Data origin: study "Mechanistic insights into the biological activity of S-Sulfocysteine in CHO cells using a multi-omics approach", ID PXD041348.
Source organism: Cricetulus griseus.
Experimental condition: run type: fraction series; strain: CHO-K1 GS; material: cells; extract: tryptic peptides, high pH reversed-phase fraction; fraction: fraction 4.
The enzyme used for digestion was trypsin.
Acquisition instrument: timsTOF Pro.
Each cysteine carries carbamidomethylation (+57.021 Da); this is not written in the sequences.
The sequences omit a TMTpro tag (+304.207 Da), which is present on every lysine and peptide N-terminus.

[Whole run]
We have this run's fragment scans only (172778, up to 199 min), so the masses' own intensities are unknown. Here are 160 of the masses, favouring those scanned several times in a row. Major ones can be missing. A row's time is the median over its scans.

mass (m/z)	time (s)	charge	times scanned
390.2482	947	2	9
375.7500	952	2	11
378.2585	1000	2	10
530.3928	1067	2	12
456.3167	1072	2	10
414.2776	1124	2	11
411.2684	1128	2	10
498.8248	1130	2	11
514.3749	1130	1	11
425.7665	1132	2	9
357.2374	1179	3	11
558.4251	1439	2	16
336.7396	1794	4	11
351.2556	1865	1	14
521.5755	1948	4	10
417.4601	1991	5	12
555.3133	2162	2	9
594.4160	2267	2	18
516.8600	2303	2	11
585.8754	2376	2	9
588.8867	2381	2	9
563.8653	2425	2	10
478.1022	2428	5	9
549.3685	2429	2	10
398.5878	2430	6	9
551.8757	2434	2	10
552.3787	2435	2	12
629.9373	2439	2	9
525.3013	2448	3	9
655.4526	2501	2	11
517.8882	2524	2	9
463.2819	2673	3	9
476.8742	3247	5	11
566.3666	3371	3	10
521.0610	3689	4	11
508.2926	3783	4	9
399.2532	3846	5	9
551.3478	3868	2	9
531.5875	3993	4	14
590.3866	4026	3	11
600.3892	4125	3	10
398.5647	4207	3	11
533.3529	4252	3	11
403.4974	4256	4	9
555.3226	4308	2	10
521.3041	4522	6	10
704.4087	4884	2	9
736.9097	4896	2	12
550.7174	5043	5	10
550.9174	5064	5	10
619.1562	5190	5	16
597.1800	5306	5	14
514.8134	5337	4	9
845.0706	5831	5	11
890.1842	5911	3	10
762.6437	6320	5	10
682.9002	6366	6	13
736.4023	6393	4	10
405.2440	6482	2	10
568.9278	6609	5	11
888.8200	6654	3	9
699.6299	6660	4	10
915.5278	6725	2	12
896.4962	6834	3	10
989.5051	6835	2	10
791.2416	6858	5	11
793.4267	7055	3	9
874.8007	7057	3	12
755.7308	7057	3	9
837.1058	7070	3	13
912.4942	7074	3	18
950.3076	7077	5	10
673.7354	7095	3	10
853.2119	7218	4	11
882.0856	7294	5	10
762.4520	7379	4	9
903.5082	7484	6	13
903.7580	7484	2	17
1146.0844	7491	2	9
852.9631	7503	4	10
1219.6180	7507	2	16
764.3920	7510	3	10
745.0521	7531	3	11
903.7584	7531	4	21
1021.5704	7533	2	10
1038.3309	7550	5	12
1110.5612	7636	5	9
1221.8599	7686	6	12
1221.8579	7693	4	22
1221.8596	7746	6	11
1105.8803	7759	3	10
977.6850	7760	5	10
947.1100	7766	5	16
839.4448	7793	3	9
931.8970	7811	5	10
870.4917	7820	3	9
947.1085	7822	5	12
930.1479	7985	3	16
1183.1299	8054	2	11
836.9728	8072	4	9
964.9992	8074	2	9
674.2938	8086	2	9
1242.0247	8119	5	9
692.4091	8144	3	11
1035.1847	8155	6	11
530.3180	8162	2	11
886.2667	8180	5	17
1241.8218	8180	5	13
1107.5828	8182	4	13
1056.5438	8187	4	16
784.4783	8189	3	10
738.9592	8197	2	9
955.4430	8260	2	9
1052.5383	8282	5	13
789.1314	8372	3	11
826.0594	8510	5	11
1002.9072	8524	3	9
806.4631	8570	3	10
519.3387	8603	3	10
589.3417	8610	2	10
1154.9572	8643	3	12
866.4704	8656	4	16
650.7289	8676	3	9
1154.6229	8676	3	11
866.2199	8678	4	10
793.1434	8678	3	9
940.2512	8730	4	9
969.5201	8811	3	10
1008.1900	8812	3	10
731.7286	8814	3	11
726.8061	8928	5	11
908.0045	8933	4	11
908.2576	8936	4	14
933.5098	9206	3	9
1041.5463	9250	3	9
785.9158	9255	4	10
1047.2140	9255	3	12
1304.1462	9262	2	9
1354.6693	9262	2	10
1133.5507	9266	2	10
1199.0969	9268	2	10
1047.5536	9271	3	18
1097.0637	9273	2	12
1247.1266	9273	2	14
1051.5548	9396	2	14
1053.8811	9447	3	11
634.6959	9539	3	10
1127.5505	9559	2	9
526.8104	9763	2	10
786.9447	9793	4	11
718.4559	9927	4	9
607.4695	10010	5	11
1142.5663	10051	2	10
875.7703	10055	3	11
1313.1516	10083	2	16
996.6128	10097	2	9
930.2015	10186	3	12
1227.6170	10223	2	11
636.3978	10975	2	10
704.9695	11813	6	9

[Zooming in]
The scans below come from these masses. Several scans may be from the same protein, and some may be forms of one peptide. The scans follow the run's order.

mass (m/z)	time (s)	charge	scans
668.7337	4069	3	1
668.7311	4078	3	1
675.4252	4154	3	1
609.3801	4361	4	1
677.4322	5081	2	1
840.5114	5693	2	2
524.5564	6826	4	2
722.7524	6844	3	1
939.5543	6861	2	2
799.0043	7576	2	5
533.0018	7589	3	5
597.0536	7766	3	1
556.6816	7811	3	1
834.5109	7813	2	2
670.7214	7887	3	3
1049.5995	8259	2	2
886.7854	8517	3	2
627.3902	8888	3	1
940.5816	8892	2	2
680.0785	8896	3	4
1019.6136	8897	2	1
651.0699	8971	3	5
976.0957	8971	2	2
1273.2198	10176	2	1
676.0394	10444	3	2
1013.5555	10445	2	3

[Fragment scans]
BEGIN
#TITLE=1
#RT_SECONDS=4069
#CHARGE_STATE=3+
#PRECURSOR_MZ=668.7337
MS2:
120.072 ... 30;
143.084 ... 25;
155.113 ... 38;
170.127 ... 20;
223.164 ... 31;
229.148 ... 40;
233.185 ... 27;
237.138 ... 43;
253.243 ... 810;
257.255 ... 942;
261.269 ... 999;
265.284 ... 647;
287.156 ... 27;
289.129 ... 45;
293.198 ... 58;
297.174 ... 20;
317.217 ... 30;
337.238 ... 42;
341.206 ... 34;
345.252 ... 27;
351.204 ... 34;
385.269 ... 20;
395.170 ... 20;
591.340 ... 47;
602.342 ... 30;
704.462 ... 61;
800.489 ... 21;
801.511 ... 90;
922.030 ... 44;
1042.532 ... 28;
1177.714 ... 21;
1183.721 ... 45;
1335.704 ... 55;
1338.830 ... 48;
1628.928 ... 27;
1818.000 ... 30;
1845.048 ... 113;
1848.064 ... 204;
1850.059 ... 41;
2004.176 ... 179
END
Best hit: AAGSIGSAQRPPVGK (confidence 0.90)
From: Microtubule-associated protein (H671_4g12678, A0A061I677)
Ions assigned:
| m/z | ion |
|---|---|
| 591.34 | b4+ |
| 602.34 | b10++ |
| 704.46 | y4+ |
| 801.51 | y5+ |
| 1628.93 | y14+ |
| 2004.18 | precursor+ |

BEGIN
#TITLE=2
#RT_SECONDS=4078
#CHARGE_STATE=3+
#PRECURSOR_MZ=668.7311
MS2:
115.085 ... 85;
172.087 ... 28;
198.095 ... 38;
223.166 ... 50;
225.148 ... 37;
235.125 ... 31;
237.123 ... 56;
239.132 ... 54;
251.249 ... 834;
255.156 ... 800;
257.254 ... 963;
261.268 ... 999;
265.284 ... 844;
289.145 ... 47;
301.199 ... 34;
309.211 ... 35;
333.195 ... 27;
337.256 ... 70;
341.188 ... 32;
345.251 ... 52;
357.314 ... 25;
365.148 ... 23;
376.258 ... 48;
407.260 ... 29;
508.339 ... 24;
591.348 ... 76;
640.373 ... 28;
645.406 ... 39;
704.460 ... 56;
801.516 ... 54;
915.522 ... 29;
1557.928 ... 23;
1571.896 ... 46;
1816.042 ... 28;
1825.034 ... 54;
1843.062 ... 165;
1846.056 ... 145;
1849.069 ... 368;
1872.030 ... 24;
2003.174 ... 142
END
Same precursor as scan 1 and at about the same time. The peaks in common include scan 1's b4+, y4+ and y5+.
Best hit: AAGSIGSAQRPPVGK (confidence 0.90)
From: Microtubule-associated protein (H671_4g12678, A0A061I677)
Ions assigned:
| m/z | ion |
|---|---|
| 376.26 | b1+ |
| 508.34 | y2+ |
| 591.35 | b4+ |
| 704.46 | y4+ |
| 801.52 | y5+ |
| 1557.93 | y13+ |

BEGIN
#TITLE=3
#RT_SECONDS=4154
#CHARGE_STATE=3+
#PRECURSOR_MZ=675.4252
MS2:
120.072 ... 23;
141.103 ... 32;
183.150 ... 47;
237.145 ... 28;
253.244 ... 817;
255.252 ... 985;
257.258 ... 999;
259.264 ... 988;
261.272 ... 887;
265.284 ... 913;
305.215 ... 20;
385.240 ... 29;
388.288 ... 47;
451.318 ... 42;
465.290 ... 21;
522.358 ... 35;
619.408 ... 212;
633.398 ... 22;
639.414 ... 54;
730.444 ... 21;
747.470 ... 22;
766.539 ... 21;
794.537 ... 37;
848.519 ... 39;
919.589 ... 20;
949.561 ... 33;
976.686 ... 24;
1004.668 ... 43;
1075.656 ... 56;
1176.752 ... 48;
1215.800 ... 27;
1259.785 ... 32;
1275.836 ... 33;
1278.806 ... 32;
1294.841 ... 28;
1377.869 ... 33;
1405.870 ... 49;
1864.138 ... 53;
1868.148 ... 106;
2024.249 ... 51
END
Best hit: GKPLATTQPAK (confidence 0.90)
From: Microtubule-associated protein (H671_4g12678, A0A061I677)
Ions assigned:
| m/z | ion |
|---|---|
| 305.22 | intact tag |
| 451.32 | y1+ |
| 522.36 | y2+ |
| 619.41 | y3+ |
| 639.41 | b7++ |
| 730.44 | y4-NH3+ |
| 747.47 | y4+ |
| 766.54 | a2+ |
| 794.54 | b2+ |
| 848.52 | y5+ |
| 949.56 | y6+ |
| 1004.67 | b4+ |
| 1176.75 | b6+ |
| 1259.79 | b7-H2O+ |
| 1377.87 | a8+ |
| 1405.87 | b8+ |

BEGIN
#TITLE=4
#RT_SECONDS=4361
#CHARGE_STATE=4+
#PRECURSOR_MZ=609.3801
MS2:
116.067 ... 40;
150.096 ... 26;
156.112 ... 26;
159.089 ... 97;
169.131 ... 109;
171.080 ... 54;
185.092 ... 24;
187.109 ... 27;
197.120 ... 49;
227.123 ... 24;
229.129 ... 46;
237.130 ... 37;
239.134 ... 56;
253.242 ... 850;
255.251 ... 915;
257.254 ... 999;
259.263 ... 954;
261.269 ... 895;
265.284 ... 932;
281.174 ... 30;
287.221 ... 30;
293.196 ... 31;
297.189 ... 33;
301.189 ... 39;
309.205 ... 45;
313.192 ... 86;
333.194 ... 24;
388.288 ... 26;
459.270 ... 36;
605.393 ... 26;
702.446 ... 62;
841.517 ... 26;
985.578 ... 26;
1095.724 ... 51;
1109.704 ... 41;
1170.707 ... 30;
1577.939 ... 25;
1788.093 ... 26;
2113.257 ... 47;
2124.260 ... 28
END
Best hit: TSPSKPVSALRPGPK (confidence 0.60)
From: Microtubule-associated protein (H671_4g12678, A0A061I677), if the peptide is right
Ions assigned:
| m/z | ion |
|---|---|
| 605.39 | y3+ |
| 702.45 | y4+ |
| 841.52 | y5-NH3+ |

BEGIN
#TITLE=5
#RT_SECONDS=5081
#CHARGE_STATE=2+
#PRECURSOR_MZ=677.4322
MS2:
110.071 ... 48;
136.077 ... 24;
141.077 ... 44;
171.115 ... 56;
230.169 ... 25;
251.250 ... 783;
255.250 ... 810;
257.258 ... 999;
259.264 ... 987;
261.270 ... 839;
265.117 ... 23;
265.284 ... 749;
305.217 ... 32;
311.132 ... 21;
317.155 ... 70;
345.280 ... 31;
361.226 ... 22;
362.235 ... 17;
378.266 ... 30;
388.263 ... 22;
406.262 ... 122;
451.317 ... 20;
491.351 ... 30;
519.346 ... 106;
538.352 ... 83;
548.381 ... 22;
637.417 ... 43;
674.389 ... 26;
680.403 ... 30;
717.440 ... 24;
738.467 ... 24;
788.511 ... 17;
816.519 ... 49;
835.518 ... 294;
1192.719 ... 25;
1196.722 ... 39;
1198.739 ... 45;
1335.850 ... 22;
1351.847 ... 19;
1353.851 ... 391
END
Best hit: TIPTVSK (confidence 0.90)
From: Microtubule-associated protein (H671_4g12678, A0A061I677)
Ions assigned:
| m/z | ion |
|---|---|
| 361.23 | y4-NH3++ |
| 378.27 | a1+ |
| 406.26 | b1+ |
| 451.32 | y1+ |
| 491.35 | a2+ |
| 519.35 | b2+ |
| 538.35 | y2+ |
| 637.42 | y3+ |
| 717.44 | b4+ |
| 738.47 | y4+ |
| 816.52 | b5+ |
| 835.52 | y5+ |
| 1353.85 | precursor+ |

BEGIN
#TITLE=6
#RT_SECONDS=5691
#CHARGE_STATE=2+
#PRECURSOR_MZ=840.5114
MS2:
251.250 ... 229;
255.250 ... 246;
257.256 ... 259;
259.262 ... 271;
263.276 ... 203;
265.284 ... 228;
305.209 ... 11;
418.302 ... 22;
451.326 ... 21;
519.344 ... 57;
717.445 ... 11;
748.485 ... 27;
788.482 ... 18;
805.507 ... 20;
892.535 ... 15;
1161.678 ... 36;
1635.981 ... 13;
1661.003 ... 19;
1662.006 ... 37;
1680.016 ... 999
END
Best hit: LTPTASGPSLK (confidence 0.90)
From: Microtubule-associated protein (H671_4g12678, A0A061I677)
Ions assigned:
| m/z | ion |
|---|---|
| 418.30 | b1+ |
| 519.34 | b2+ |
| 717.45 | b4+ |
| 748.49 | y4+ |
| 788.48 | b5+ |
| 805.51 | y5+ |
| 892.54 | y6+ |
| 1161.68 | y9+ |
| 1680.02 | precursor+ |

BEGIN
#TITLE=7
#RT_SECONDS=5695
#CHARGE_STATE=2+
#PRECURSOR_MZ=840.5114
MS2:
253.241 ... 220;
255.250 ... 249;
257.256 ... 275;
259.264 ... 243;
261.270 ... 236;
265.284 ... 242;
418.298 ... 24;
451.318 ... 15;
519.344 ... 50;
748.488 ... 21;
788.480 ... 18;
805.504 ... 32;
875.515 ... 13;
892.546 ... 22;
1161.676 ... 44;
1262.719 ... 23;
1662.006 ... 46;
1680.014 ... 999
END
Same precursor as scan 6 and at about the same time. The peaks in common include scan 6's b1+, b2+, b5+, y4+, y5+, y6+ and y9+.
Best hit: LTPTASGPSLK (confidence 0.90)
From: Microtubule-associated protein (H671_4g12678, A0A061I677)
Ions assigned:
| m/z | ion |
|---|---|
| 418.30 | b1+ |
| 451.32 | y1+ |
| 519.34 | b2+ |
| 748.49 | y4+ |
| 788.48 | b5+ |
| 805.50 | y5+ |
| 875.52 | b6+ |
| 892.55 | y6+ |
| 1161.68 | y9+ |
| 1262.72 | y10+ |
| 1680.01 | precursor+ |

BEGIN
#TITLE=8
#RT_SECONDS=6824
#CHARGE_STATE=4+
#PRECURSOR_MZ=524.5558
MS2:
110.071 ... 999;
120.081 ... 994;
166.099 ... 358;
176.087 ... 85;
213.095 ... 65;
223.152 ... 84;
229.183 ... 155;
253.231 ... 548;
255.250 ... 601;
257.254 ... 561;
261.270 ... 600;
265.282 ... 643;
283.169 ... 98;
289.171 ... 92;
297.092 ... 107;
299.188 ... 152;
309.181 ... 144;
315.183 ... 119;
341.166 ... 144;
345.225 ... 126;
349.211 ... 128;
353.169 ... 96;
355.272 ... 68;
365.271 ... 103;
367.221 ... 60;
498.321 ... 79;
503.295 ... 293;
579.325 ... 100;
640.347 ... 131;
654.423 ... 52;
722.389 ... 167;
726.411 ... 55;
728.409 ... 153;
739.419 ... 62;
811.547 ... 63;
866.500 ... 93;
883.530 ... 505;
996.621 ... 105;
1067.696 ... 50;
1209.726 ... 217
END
Best hit: PIRPDIVNFVHTNLR (confidence 0.80)
From: Large ribosomal subunit protein uL4 (Rpl4, A0A9J7FZF7), if the peptide is right
Ions assigned:
| m/z | ion |
|---|---|
| 110.07 | Imm-H |
| 120.08 | Imm-F |
| 503.30 | y4+ |
| 640.35 | y5+ |
| 654.42 | b3-NH3+ |
| 722.39 | y6-NH3+ |
| 739.42 | y6+ |
| 866.50 | b5-NH3+ |
| 883.53 | b5+ |
| 996.62 | b6+ |
| 1209.73 | b8+ |

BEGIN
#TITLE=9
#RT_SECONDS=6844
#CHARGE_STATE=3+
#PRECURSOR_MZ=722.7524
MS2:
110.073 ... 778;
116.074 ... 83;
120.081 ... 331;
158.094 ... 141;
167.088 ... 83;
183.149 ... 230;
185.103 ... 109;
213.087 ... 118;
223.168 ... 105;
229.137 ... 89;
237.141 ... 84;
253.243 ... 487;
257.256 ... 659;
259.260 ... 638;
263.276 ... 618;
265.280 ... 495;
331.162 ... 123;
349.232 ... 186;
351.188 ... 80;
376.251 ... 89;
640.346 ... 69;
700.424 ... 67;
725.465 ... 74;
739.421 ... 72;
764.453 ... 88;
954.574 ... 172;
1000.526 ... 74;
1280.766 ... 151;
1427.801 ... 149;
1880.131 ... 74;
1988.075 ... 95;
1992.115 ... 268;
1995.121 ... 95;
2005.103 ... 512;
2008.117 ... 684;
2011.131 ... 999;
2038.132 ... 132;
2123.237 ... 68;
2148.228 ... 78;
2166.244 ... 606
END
Best hit: APIRPDIVNFVHTNLR (confidence 0.90)
From: Large ribosomal subunit protein uL4 (Rpl4, A0A9J7FZF7)
Ions assigned:
| m/z | ion |
|---|---|
| 110.07 | Imm-H |
| 120.08 | Imm-F |
| 158.09 | y1-NH3+ |
| 376.25 | b1+ |
| 640.35 | y5+ |
| 725.47 | b4-NH3+ |
| 739.42 | y6+ |
| 954.57 | b6+ |
| 1000.53 | y8+ |
| 1280.77 | b9+ |
| 1992.12 | b15+ |
| 2166.24 | precursor+ |

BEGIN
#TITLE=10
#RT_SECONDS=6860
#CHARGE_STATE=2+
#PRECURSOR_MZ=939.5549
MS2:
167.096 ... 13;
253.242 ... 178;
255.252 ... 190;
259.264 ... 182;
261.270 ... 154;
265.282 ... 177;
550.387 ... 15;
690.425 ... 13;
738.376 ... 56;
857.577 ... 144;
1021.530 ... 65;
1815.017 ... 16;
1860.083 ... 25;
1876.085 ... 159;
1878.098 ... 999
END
Best hit: SSQMPSVPPLVK (confidence 0.90)
From: Nucleoporin NDC1 (Ndc1, A0A8C2N207)
Ions assigned:
| m/z | ion |
|---|---|
| 550.39 | y2+ |
| 738.38 | b4+ |
| 857.58 | y5+ |
| 1021.53 | b7+ |
| 1878.10 | precursor+ |

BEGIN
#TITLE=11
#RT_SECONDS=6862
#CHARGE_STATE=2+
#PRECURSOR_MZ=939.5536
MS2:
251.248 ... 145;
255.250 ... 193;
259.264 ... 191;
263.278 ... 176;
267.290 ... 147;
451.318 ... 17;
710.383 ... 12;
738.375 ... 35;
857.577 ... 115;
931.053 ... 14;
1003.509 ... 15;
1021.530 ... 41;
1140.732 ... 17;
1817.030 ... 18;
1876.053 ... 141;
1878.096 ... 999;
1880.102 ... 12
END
Same precursor as scan 10 and at about the same time. Shared peaks include scan 10's b4+, b7+ and y5+.
Best hit: SSQMPSVPPLVK (confidence 0.90)
From: Nucleoporin NDC1 (Ndc1, A0A8C2N207)
Ions assigned:
| m/z | ion |
|---|---|
| 451.32 | y1+ |
| 710.38 | a4+ |
| 738.38 | b4+ |
| 857.58 | y5+ |
| 1003.51 | b7-H2O+ |
| 1021.53 | b7+ |
| 1140.73 | y8+ |
| 1878.10 | precursor+ |

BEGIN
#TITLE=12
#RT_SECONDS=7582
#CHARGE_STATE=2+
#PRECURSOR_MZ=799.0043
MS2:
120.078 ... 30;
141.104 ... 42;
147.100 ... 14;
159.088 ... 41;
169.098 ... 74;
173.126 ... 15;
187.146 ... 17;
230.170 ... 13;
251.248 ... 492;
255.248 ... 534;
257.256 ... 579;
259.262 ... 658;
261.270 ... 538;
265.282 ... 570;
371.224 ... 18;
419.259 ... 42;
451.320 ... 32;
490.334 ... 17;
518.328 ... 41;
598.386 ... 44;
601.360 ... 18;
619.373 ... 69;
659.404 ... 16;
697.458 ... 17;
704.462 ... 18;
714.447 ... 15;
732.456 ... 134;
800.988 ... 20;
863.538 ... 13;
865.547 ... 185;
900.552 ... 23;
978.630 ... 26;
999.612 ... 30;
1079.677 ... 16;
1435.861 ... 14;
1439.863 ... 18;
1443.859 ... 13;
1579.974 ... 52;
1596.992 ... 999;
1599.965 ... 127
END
Best hit: NVTLPAVFK (confidence 0.90)
From: Large ribosomal subunit protein uL4 (Rpl4, A0A9J7FZF7)
Ions assigned:
| m/z | ion |
|---|---|
| 120.08 | Imm-F |
| 419.26 | b1+ |
| 451.32 | y1+ |
| 490.33 | a2+ |
| 518.33 | b2+ |
| 598.39 | y2+ |
| 601.36 | b3-H2O+ |
| 619.37 | b3+ |
| 697.46 | y3+ |
| 704.46 | a4+ |
| 714.45 | b4-H2O+ |
| 732.46 | b4+ |
| 865.55 | y5+ |
| 900.55 | b6+ |
| 978.63 | y6+ |
| 999.61 | b7+ |
| 1079.68 | y7+ |
| 1596.99 | precursor+ |

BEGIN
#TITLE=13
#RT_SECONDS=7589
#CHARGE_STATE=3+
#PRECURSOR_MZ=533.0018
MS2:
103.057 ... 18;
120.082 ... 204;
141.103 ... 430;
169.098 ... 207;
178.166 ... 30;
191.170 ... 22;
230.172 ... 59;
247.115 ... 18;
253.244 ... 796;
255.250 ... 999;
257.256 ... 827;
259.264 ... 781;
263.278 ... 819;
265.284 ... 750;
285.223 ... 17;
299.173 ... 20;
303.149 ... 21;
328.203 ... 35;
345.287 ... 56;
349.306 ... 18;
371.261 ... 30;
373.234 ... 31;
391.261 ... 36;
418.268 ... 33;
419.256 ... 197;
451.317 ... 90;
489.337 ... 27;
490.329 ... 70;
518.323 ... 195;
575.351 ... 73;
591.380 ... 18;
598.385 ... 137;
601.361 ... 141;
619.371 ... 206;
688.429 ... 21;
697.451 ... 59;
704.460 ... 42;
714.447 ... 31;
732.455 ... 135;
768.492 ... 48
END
The same neutral mass as scan 12, in a different charge state and at about the same time. Recurring here: scan 12's b1+, b2+, b3+, b4+, y1+, y2+ and y3+.
Best hit: NVTLPAVFK (confidence 0.99)
From: Large ribosomal subunit protein uL4 (Rpl4, A0A9J7FZF7)
Ions assigned:
| m/z | ion |
|---|---|
| 120.08 | Imm-F |
| 391.26 | a1+ |
| 419.26 | b1+ |
| 451.32 | y1+ |
| 490.33 | a2+ |
| 518.32 | b2+ |
| 591.38 | a3+ |
| 598.39 | y2+ |
| 601.36 | b3-H2O+ |
| 619.37 | b3+ |
| 697.45 | y3+ |
| 704.46 | a4+ |
| 714.45 | b4-H2O+ |
| 732.46 | b4+ |
| 768.49 | y4+ |

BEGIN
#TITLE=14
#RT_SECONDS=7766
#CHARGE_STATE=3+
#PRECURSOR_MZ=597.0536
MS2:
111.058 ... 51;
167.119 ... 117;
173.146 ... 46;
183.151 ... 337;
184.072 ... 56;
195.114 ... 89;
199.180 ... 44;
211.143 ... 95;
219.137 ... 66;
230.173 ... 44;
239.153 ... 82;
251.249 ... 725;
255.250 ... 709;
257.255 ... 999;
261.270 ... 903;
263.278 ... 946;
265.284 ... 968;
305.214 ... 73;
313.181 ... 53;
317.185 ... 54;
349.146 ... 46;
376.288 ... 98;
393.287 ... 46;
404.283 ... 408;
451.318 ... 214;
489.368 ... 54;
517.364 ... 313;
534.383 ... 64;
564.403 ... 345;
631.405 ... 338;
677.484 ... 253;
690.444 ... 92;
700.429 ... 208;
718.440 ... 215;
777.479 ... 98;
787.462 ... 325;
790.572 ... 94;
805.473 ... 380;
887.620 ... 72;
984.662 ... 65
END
Best hit: VLNSSPPLIIK (confidence 0.99)
From: Nucleoporin NDC1 (Ndc1, A0A8C2N207)
Ions assigned:
| m/z | ion |
|---|---|
| 305.21 | intact tag |
| 376.29 | a1+ |
| 404.28 | b1+ |
| 451.32 | y1+ |
| 489.37 | a2+ |
| 517.36 | b2+ |
| 564.40 | y2+ |
| 631.41 | b3+ |
| 677.48 | y3+ |
| 690.44 | a4+ |
| 700.43 | b4-H2O+ |
| 718.44 | b4+ |
| 777.48 | a5+ |
| 787.46 | b5-H2O+ |
| 790.57 | y4+ |
| 805.47 | b5+ |
| 887.62 | y5+ |
| 984.66 | y6+ |

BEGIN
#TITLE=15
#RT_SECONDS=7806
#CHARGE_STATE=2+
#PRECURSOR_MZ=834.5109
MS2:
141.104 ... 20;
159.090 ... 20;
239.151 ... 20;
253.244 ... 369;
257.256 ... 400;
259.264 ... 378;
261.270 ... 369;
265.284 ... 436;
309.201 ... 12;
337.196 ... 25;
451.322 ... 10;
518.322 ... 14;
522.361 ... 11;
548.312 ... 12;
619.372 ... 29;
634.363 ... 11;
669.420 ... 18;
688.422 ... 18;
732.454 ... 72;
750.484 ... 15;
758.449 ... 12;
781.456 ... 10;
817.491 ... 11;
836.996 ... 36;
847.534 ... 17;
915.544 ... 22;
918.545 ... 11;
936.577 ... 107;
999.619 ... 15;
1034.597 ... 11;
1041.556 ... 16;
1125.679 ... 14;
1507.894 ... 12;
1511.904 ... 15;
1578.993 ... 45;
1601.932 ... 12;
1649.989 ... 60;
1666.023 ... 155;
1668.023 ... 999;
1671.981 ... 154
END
Compared with scan 12, the neutral mass is about 71.01 Da heavier. Shared peaks include that scan's b2+, b3+, b4+ and b7+. Shifted by that mass: that scan's y5+ to 936.58 (y6+ here).
Best hit: NVTLPAVFKA (confidence 0.70)
From: Large ribosomal subunit protein uL4 (Rpl4, A0A9J7FZF7), if the peptide is right
Ions assigned:
| m/z | ion |
|---|---|
| 518.32 | b2+ |
| 522.36 | y2+ |
| 619.37 | b3+ |
| 669.42 | y3+ |
| 732.45 | b4+ |
| 750.48 | y4-H2O+ |
| 936.58 | y6+ |
| 999.62 | b7+ |
| 1578.99 | b9+ |
| 1668.02 | precursor+ |

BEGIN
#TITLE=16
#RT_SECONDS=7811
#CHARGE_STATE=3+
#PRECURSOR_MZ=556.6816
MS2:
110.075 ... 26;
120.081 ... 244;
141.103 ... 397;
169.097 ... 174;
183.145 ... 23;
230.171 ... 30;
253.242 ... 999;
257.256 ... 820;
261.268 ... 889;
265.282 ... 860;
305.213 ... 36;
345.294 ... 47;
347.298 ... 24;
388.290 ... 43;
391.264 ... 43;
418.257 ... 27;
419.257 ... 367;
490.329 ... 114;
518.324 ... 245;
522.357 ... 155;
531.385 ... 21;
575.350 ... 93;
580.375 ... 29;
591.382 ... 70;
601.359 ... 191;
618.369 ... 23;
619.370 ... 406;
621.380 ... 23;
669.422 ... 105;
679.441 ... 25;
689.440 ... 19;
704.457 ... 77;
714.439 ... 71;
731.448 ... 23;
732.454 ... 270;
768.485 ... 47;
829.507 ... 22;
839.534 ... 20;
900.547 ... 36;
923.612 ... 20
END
Against scan 12, the neutral mass is about 71.03 Da heavier. Recurring here: that scan's b1+, b2+, b3+, b4+ and b6+. Moved by the same mass: scan 12's y1+ to 522.36 (y2+ here), y2+ to 669.42 (y3+ here), y3+ to 768.49 (y4+ here).
Best hit: NVTLPAVFKA (confidence 0.99)
From: Large ribosomal subunit protein uL4 (Rpl4, A0A9J7FZF7)
Ions assigned:
| m/z | ion |
|---|---|
| 120.08 | Imm-F |
| 305.21 | intact tag |
| 391.26 | a1+ |
| 419.26 | b1+ |
| 490.33 | a2+ |
| 518.32 | b2+ |
| 522.36 | y2+ |
| 591.38 | a3+ |
| 601.36 | b3-H2O+ |
| 619.37 | b3+ |
| 669.42 | y3+ |
| 679.44 | int(VFK) |
| 704.46 | a4+ |
| 714.44 | b4-H2O+ |
| 732.45 | b4+ |
| 768.49 | y4+ |
| 829.51 | b5+ |
| 839.53 | y5+ |
| 900.55 | b6+ |

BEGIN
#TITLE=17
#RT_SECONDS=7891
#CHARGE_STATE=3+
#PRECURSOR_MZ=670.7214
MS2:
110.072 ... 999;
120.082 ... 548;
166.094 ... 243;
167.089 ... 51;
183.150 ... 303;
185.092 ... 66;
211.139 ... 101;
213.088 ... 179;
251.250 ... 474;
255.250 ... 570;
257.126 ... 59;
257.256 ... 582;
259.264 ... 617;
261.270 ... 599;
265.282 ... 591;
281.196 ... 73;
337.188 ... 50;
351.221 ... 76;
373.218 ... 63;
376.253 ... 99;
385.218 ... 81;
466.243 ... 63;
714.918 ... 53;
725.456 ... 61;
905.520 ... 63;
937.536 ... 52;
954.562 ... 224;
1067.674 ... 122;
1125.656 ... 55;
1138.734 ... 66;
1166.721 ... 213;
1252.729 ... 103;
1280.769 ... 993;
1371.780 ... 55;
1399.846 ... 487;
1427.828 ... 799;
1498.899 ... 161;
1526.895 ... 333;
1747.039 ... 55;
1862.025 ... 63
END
Against scan 9, this peptide measures about 156.09 Da lighter. Shared peaks include that scan's b1+, b6+ and b9+.
Best hit: APIRPDIVNFVHTNL (confidence 0.95)
From: Large ribosomal subunit protein uL4 (Rpl4, A0A9J7FZF7)
Ions assigned:
| m/z | ion |
|---|---|
| 110.07 | Imm-H |
| 120.08 | Imm-F |
| 185.09 | int(PD-CO) |
| 213.09 | int(PD) |
| 376.25 | b1+ |
| 466.24 | y4-H2O+ |
| 725.46 | b4-NH3+ |
| 937.54 | b6-NH3+ |
| 954.56 | b6+ |
| 1067.67 | b7+ |
| 1166.72 | b8+ |
| 1280.77 | b9+ |
| 1399.85 | a10+ |
| 1427.83 | b10+ |
| 1498.90 | a11+ |
| 1526.90 | b11+ |
| 1862.03 | b14-NH3+ |

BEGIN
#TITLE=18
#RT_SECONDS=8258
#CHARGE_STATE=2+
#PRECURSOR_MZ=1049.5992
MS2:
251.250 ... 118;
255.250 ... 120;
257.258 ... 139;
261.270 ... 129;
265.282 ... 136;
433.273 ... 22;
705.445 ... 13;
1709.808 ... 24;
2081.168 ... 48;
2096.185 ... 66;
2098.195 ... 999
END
Best hit: QPNVIYSWIQNK (confidence 0.60)
From: Nucleoporin NDC1 (Ndc1, A0A8C2N207), if the peptide is right
Ions assigned:
| m/z | ion |
|---|---|
| 433.27 | b1+ |
| 2098.20 | precursor+ |

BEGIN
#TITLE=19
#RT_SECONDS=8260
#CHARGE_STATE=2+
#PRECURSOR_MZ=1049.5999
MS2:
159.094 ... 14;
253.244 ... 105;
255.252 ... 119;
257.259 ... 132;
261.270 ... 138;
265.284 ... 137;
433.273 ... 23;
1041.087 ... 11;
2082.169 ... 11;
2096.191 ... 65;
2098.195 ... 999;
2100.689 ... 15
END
Best hit: QPNVIYSWIQNK (confidence 0.60)
From: Nucleoporin NDC1 (Ndc1, A0A8C2N207), if the peptide is right
Ions assigned:
| m/z | ion |
|---|---|
| 159.09 | Imm-W |
| 433.27 | b1+ |
| 1041.09 | precursor-NH3++ |
| 2098.20 | precursor+ |

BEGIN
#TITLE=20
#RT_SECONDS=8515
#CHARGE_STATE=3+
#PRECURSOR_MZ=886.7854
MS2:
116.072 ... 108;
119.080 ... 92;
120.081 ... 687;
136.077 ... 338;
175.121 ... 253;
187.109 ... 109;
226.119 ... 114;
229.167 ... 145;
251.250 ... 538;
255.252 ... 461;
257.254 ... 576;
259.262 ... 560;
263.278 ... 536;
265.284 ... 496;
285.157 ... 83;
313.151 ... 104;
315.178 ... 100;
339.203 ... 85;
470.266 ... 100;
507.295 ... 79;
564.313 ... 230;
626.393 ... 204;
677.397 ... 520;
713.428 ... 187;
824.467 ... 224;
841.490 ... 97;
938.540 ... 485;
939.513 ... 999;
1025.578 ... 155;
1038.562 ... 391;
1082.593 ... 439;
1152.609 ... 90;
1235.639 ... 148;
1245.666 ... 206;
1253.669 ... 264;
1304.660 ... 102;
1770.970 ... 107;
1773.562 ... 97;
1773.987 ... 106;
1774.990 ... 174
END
Best hit: MAGIFDVNTCYGSPQSPQLIR (confidence 0.99)
From: Nucleoporin NDC1 (Ndc1, A0A8C2N207)
Ions assigned:
| m/z | ion |
|---|---|
| 120.08 | Imm-F |
| 136.08 | Imm-Y |
| 175.12 | y1+ |
| 226.12 | int(PQ) |
| 313.15 | int(SPQ) |
| 339.20 | int(PQL) |
| 507.30 | b2+ |
| 564.31 | b3+ |
| 626.39 | y5+ |
| 677.40 | b4+ |
| 713.43 | y6+ |
| 824.47 | b5+ |
| 841.49 | y7+ |
| 938.54 | y8+ |
| 1025.58 | y9+ |
| 1038.56 | b7+ |
| 1082.59 | y10+ |
| 1152.61 | b8+ |
| 1235.64 | b9-H2O+ |
| 1245.67 | y11+ |
| 1253.67 | b9+ |

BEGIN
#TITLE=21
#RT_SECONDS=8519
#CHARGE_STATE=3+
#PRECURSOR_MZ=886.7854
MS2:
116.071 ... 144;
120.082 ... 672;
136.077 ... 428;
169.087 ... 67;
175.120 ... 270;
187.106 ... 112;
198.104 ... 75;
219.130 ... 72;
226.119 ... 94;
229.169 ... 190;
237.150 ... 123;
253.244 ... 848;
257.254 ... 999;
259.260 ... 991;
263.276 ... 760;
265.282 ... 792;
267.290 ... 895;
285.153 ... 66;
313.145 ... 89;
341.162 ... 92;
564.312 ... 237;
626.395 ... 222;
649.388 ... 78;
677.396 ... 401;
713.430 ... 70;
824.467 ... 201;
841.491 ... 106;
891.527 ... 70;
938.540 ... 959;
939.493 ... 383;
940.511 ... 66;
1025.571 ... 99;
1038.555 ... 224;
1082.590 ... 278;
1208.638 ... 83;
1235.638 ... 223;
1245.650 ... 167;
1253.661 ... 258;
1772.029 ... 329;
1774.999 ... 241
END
The same precursor as scan 20 and at about the same time. The peaks in common include scan 20's y1+, y5+, y6+, y7+, y8+, y9+, y10+ and y11+.
Best hit: MAGIFDVNTCYGSPQSPQLIR (confidence 0.99)
From: Nucleoporin NDC1 (Ndc1, A0A8C2N207)
Ions assigned:
| m/z | ion |
|---|---|
| 120.08 | Imm-F |
| 136.08 | Imm-Y |
| 175.12 | y1+ |
| 226.12 | int(PQ) |
| 564.31 | b3+ |
| 626.40 | y5+ |
| 677.40 | b4+ |
| 713.43 | y6+ |
| 824.47 | b5+ |
| 841.49 | y7+ |
| 938.54 | y8+ |
| 939.49 | b6+ |
| 1025.57 | y9+ |
| 1038.56 | b7+ |
| 1082.59 | y10+ |
| 1235.64 | b9-H2O+ |
| 1245.65 | y11+ |
| 1253.66 | b9+ |

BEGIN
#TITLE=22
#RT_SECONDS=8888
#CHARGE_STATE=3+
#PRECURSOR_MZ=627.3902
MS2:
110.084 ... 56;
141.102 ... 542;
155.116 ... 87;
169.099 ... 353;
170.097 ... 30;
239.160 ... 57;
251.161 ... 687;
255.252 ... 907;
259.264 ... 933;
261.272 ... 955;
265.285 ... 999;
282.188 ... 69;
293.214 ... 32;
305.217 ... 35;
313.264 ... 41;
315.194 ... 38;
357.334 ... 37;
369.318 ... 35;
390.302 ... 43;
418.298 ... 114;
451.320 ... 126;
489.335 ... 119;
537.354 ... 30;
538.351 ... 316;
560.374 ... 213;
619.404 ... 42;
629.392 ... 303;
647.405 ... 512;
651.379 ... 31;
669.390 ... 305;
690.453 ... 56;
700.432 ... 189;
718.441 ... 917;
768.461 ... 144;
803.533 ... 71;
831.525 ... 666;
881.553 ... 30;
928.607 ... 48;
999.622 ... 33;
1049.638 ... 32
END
Best hit: LAASALPALVMSK (confidence 0.99)
From: Large ribosomal subunit protein uL4 (Rpl4, A0A9J7FZF7)
Ions assigned:
| m/z | ion |
|---|---|
| 305.22 | intact tag |
| 390.30 | a1+ |
| 418.30 | b1+ |
| 451.32 | y1+ |
| 489.34 | b2+ |
| 538.35 | y2+ |
| 560.37 | b3+ |
| 629.39 | b4-H2O+ |
| 647.41 | b4+ |
| 651.38 | y3-H2O+ |
| 669.39 | y3+ |
| 700.43 | b5-H2O+ |
| 718.44 | b5+ |
| 768.46 | y4+ |
| 803.53 | a6+ |
| 831.53 | b6+ |
| 881.55 | y5+ |
| 999.62 | b8+ |
| 1049.64 | y7+ |

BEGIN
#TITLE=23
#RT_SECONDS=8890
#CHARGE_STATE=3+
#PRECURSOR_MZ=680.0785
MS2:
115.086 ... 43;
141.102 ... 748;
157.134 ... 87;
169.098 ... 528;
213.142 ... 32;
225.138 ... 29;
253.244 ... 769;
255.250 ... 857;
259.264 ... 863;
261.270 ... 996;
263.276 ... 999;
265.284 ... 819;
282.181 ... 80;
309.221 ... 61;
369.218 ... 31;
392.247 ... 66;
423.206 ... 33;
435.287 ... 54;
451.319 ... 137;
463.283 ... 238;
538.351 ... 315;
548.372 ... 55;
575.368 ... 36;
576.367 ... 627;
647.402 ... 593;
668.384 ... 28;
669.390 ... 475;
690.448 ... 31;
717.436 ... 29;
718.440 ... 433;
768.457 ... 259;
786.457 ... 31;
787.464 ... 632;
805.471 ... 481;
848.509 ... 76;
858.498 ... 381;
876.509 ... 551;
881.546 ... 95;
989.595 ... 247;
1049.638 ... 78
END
Relative to scan 22, the neutral mass is about 158.06 Da heavier. Recurring here: that scan's y1+, y2+, y3+, y4+, y5+ and y7+. Shifted by that mass: scan 22's b1+ to 576.37 (b3+ here), b2+ to 647.40 (b4+ here), b3+ to 718.44 (b5+ here), b4+ to 805.47 (b6+ here), b5+ to 876.51 (b7+ here).
Best hit: SALAASALPALVMSK (confidence 0.99)
From: Large ribosomal subunit protein uL4 (Rpl4, A0A9J7FZF7)
Ions assigned:
| m/z | ion |
|---|---|
| 141.10 | int(PA-CO) |
| 169.10 | int(PA) |
| 282.18 | int(ALP) |
| 392.25 | b1+ |
| 435.29 | a2+ |
| 451.32 | y1+ |
| 463.28 | b2+ |
| 538.35 | y2+ |
| 548.37 | a3+ |
| 576.37 | b3+ |
| 647.40 | b4+ |
| 669.39 | y3+ |
| 690.45 | a5+ |
| 718.44 | b5+ |
| 768.46 | y4+ |
| 787.46 | b6-H2O+ |
| 805.47 | b6+ |
| 848.51 | a7+ |
| 858.50 | b7-H2O+ |
| 876.51 | b7+ |
| 881.55 | y5+ |
| 989.60 | b8+ |
| 1049.64 | y7+ |

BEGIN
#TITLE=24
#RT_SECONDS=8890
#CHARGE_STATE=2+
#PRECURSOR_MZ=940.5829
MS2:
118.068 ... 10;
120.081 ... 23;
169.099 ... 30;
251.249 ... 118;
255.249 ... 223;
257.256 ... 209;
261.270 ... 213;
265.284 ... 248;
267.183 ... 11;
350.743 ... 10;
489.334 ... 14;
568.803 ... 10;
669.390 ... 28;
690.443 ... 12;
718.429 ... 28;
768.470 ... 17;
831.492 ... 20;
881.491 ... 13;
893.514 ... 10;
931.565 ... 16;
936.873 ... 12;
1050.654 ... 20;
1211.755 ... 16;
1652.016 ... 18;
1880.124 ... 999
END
Same neutral mass as scan 22, in a different charge state and at about the same time. The peaks in common include that scan's b2+, b5+, y3+ and y4+.
Best hit: LAASALPALVMSK (confidence 0.70)
From: Large ribosomal subunit protein uL4 (Rpl4, A0A9J7FZF7), if the peptide is right
Ions assigned:
| m/z | ion |
|---|---|
| 489.33 | b2+ |
| 669.39 | y3+ |
| 690.44 | a5+ |
| 718.43 | b5+ |
| 768.47 | y4+ |
| 931.57 | precursor-H2O++ |
| 1211.76 | b10+ |

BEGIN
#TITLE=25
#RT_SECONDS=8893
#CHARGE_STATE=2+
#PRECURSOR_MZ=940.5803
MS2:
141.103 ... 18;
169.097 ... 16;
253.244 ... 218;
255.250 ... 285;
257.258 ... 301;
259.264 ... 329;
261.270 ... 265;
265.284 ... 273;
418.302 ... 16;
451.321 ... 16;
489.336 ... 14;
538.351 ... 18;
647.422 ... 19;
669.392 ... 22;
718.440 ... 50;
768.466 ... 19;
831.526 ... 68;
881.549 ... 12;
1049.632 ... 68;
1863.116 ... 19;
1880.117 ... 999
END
The same neutral mass as scan 22, in a different charge state and at about the same time. Shared peaks include scan 22's b5+, b6+, y1+, y2+, y3+, y4+, y5+ and y7+.
Best hit: LAASALPALVMSK (confidence 0.90)
From: Large ribosomal subunit protein uL4 (Rpl4, A0A9J7FZF7)
Ions assigned:
| m/z | ion |
|---|---|
| 418.30 | b1+ |
| 451.32 | y1+ |
| 489.34 | b2+ |
| 538.35 | y2+ |
| 669.39 | y3+ |
| 718.44 | b5+ |
| 768.47 | y4+ |
| 831.53 | b6+ |
| 881.55 | y5+ |
| 1049.63 | y7+ |

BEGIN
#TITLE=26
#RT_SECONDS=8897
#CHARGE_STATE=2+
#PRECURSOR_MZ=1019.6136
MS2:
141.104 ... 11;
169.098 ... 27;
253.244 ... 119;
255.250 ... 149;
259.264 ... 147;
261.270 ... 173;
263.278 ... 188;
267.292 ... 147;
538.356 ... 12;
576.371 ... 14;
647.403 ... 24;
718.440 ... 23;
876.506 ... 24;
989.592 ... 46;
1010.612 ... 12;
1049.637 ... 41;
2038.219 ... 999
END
Same neutral mass as scan 23, in a different charge state and at about the same time. Shared peaks include that scan's b3+, b4+, b5+, b7+, b8+, y2+ and y7+.
Best hit: SALAASALPALVMSK (confidence 0.90)
From: Large ribosomal subunit protein uL4 (Rpl4, A0A9J7FZF7)
Ions assigned:
| m/z | ion |
|---|---|
| 538.36 | y2+ |
| 576.37 | b3+ |
| 647.40 | b4+ |
| 718.44 | b5+ |
| 876.51 | b7+ |
| 989.59 | b8+ |
| 1010.61 | precursor-H2O++ |
| 1049.64 | y7+ |
| 2038.22 | precursor+ |

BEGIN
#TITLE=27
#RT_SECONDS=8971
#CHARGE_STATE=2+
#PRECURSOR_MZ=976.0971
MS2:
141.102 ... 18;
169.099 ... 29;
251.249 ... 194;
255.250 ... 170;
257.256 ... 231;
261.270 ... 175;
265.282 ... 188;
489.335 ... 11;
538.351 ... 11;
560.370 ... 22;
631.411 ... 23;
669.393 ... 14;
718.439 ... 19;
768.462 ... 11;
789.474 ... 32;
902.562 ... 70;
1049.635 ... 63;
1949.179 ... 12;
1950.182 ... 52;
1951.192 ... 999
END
Relative to scan 22, the neutral mass is about 71.03 Da heavier. Recurring here: that scan's y2+, y3+, y4+ and y7+. Shifted by that mass: that scan's b1+ to 489.34 (b2+ here), b2+ to 560.37 (b3+ here), b3+ to 631.41 (b4+ here), b4+ to 718.44 (b5+ here), b5+ to 789.47 (b6+ here).
Best hit: ALAASALPALVMSK (confidence 0.90)
From: Large ribosomal subunit protein uL4 (Rpl4, A0A9J7FZF7)
Ions assigned:
| m/z | ion |
|---|---|
| 489.34 | b2+ |
| 538.35 | y2+ |
| 560.37 | b3+ |
| 631.41 | b4+ |
| 669.39 | y3+ |
| 718.44 | b5+ |
| 768.46 | y4+ |
| 789.47 | b6+ |
| 902.56 | b7+ |
| 1049.64 | y7+ |
| 1951.19 | precursor+ |

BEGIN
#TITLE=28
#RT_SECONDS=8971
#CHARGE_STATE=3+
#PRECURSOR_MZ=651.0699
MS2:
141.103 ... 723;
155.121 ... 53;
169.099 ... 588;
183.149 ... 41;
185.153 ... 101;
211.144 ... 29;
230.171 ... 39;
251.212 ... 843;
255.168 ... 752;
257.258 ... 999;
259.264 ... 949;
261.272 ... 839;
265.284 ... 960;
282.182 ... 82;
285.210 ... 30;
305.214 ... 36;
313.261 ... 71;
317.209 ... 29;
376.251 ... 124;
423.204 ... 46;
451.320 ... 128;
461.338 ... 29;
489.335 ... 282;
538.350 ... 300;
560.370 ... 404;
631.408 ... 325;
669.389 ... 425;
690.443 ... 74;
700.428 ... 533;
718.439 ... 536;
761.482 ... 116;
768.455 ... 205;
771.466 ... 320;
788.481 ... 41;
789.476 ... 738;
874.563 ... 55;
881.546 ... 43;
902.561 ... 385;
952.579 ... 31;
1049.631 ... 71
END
Same neutral mass as scan 27, at another charge and at about the same time. The peaks in common include that scan's b4+, b5+, b6+, b7+, y2+, y3+, y4+ and y7+.
Best hit: ALAASALPALVMSK (confidence 0.99)
From: Large ribosomal subunit protein uL4 (Rpl4, A0A9J7FZF7)
Ions assigned:
| m/z | ion |
|---|---|
| 282.18 | int(ALP) |
| 305.21 | intact tag |
| 376.25 | b1+ |
| 451.32 | y1+ |
| 461.34 | a2+ |
| 489.34 | b2+ |
| 538.35 | y2+ |
| 560.37 | b3+ |
| 631.41 | b4+ |
| 669.39 | y3+ |
| 690.44 | a5+ |
| 700.43 | b5-H2O+ |
| 718.44 | b5+ |
| 761.48 | a6+ |
| 768.46 | y4+ |
| 771.47 | b6-H2O+ |
| 788.48 | y13++ |
| 789.48 | b6+ |
| 874.56 | a7+ |
| 881.55 | y5+ |
| 902.56 | b7+ |
| 952.58 | y6+ |
| 1049.63 | y7+ |

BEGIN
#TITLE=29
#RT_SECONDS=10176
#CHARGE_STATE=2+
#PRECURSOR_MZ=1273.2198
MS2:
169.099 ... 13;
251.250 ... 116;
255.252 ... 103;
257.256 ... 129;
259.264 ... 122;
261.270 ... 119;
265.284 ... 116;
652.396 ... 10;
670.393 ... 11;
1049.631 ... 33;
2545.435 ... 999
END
Best hit: YAICSALAASALPALVMSK (confidence 0.60)
From: Large ribosomal subunit protein uL4 (Rpl4, A0A9J7FZF7), if the peptide is right
Ions assigned:
| m/z | ion |
|---|---|
| 652.40 | b3+ |
| 1049.63 | y7+ |
| 2545.44 | precursor+ |

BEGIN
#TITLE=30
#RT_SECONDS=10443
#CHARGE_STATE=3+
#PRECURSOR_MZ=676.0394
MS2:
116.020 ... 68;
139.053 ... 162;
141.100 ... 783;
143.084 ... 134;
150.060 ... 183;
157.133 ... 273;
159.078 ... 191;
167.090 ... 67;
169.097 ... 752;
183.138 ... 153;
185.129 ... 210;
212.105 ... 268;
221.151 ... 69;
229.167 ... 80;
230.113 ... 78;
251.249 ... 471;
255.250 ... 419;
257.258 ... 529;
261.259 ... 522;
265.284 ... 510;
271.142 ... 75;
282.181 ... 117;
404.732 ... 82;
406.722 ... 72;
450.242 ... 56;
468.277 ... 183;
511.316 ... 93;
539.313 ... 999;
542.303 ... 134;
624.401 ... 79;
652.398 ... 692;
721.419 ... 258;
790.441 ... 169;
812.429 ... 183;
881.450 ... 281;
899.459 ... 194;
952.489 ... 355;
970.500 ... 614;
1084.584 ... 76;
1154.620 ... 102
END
Best hit: YAICSALAASALPALVM (confidence 0.99)
From: Large ribosomal subunit protein uL4 (Rpl4, A0A9J7FZF7)
Ions assigned:
| m/z | ion |
|---|---|
| 150.06 | y1+ |
| 212.11 | int(AAS-H2O) |
| 230.11 | int(AAS) |
| 282.18 | int(ALP) |
| 468.28 | b1+ |
| 511.32 | a2+ |
| 539.31 | b2+ |
| 624.40 | a3+ |
| 652.40 | b3+ |
| 812.43 | b4+ |
| 881.45 | b5-H2O+ |
| 899.46 | b5+ |
| 952.49 | b6-H2O+ |
| 970.50 | b6+ |
| 1154.62 | b8+ |

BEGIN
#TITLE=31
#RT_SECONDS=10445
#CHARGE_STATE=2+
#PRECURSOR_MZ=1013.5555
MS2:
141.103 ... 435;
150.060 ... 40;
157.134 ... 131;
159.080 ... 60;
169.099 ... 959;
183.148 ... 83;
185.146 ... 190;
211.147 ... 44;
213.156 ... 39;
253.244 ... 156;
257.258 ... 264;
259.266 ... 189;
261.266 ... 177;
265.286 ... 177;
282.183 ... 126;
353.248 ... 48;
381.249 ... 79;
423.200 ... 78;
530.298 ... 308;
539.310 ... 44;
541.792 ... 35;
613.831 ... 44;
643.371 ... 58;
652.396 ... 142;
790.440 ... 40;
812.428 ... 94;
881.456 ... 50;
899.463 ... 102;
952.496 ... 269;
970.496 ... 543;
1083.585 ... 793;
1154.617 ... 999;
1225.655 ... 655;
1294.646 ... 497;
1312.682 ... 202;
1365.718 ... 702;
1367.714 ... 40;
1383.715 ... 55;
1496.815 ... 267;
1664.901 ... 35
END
The same neutral mass as scan 30, at another charge and at about the same time. The peaks in common include scan 30's b2+, b3+, b4+, b5+, b6+, b8+ and y1+.
Best hit: YAICSALAASALPALVM (confidence 0.99)
From: Large ribosomal subunit protein uL4 (Rpl4, A0A9J7FZF7)
Ions assigned:
| m/z | ion |
|---|---|
| 150.06 | y1+ |
| 282.18 | int(ALP) |
| 381.25 | int(PALV) |
| 530.30 | y5+ |
| 539.31 | b2+ |
| 652.40 | b3+ |
| 812.43 | b4+ |
| 881.46 | b5-H2O+ |
| 899.46 | b5+ |
| 952.50 | b6-H2O+ |
| 970.50 | b6+ |
| 1083.59 | b7+ |
| 1154.62 | b8+ |
| 1225.66 | b9+ |
| 1312.68 | b10+ |
| 1365.72 | b11-H2O+ |
| 1383.72 | b11+ |
| 1496.82 | b12+ |
| 1664.90 | b14+ |

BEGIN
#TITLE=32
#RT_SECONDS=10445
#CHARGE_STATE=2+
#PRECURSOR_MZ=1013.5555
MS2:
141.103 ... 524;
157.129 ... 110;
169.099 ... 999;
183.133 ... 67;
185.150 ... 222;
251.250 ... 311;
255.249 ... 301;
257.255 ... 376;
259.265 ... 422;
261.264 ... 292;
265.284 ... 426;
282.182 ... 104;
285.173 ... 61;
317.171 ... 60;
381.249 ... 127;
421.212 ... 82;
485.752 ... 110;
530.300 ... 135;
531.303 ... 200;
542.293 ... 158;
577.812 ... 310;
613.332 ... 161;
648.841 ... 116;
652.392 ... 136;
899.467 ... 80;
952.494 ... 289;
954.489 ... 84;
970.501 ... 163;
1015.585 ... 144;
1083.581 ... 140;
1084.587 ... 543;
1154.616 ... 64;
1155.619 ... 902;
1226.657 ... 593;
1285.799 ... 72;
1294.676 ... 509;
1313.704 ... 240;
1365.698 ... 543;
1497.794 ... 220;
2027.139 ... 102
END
Same precursor as scan 31 and at about the same time. Recurring here: that scan's b3+, b5+, b6+, b7+, b8+ and y5+.
Best hit: YAICSALAASALPALVM (confidence 0.90)
From: Large ribosomal subunit protein uL4 (Rpl4, A0A9J7FZF7)
Ions assigned:
| m/z | ion |
|---|---|
| 530.30 | y5+ |
| 652.39 | b3+ |
| 899.47 | b5+ |
| 952.49 | b6-H2O+ |
| 970.50 | b6+ |
| 1083.58 | b7+ |
| 1154.62 | b8+ |
| 1294.68 | b10-H2O+ |
| 1365.70 | b11-H2O+ |

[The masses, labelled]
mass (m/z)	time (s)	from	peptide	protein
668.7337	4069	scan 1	AAGSIGSAQRPPVGK	Microtubule-associated protein (A0A061I677)
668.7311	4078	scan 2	AAGSIGSAQRPPVGK	Microtubule-associated protein (A0A061I677)
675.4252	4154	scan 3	GKPLATTQPAK	Microtubule-associated protein (A0A061I677)
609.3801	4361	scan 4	TSPSKPVSALRPGPK (uncertain)	Microtubule-associated protein (A0A061I677), if the peptide is right
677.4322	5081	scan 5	TIPTVSK	Microtubule-associated protein (A0A061I677)
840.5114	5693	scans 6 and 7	LTPTASGPSLK	Microtubule-associated protein (A0A061I677)
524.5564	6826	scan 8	PIRPDIVNFVHTNLR (uncertain)	Rpl4, if the peptide is right
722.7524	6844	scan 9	APIRPDIVNFVHTNLR	Rpl4
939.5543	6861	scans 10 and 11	SSQMPSVPPLVK	Ndc1
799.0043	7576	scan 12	NVTLPAVFK	Rpl4
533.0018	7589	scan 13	NVTLPAVFK	Rpl4
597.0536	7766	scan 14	VLNSSPPLIIK	Ndc1
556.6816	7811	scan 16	NVTLPAVFKA	Rpl4
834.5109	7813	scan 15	NVTLPAVFKA (uncertain)	Rpl4, if the peptide is right
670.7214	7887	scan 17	APIRPDIVNFVHTNL	Rpl4
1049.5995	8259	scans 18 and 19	QPNVIYSWIQNK (uncertain)	Ndc1, if the peptide is right
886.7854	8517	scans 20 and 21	MAGIFDVNTCYGSPQSPQLIR	Ndc1
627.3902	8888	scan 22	LAASALPALVMSK	Rpl4
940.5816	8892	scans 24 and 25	LAASALPALVMSK	Rpl4
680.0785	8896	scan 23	SALAASALPALVMSK	Rpl4
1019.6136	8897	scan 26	SALAASALPALVMSK	Rpl4
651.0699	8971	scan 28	ALAASALPALVMSK	Rpl4
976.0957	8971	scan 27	ALAASALPALVMSK	Rpl4
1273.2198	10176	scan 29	YAICSALAASALPALVMSK (uncertain)	Rpl4, if the peptide is right
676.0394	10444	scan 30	YAICSALAASALPALVM	Rpl4
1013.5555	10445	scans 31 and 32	YAICSALAASALPALVM	Rpl4

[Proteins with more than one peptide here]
- Scans 1, 2, 3, 5, 6 and 7: 4 peptides of Microtubule-associated protein (H671_4g12678, A0A061I677). These scans cover residues 667-677, 769-775, 889-899 and 943-957 of its 1118 residues. Scan 4 may belong here too.
- Scans 9, 12, 13, 16, 17, 22, 23, 25, 26, 27, 28, 30, 31 and 32: 8 peptides of Large ribosomal subunit protein uL4 (Rpl4, A0A9J7FZF7). These scans cover residues 21-45 and 122-140 of its 423 residues. Scans 8, 15, 24 and 29 may belong here too.
- Scans 10, 11, 14, 20 and 21: 3 peptides of Nucleoporin NDC1 (Ndc1, A0A8C2N207). These scans cover residues 421-431, 520-531 and 560-580 of its 775 residues. Scans 18 and 19 may belong here too.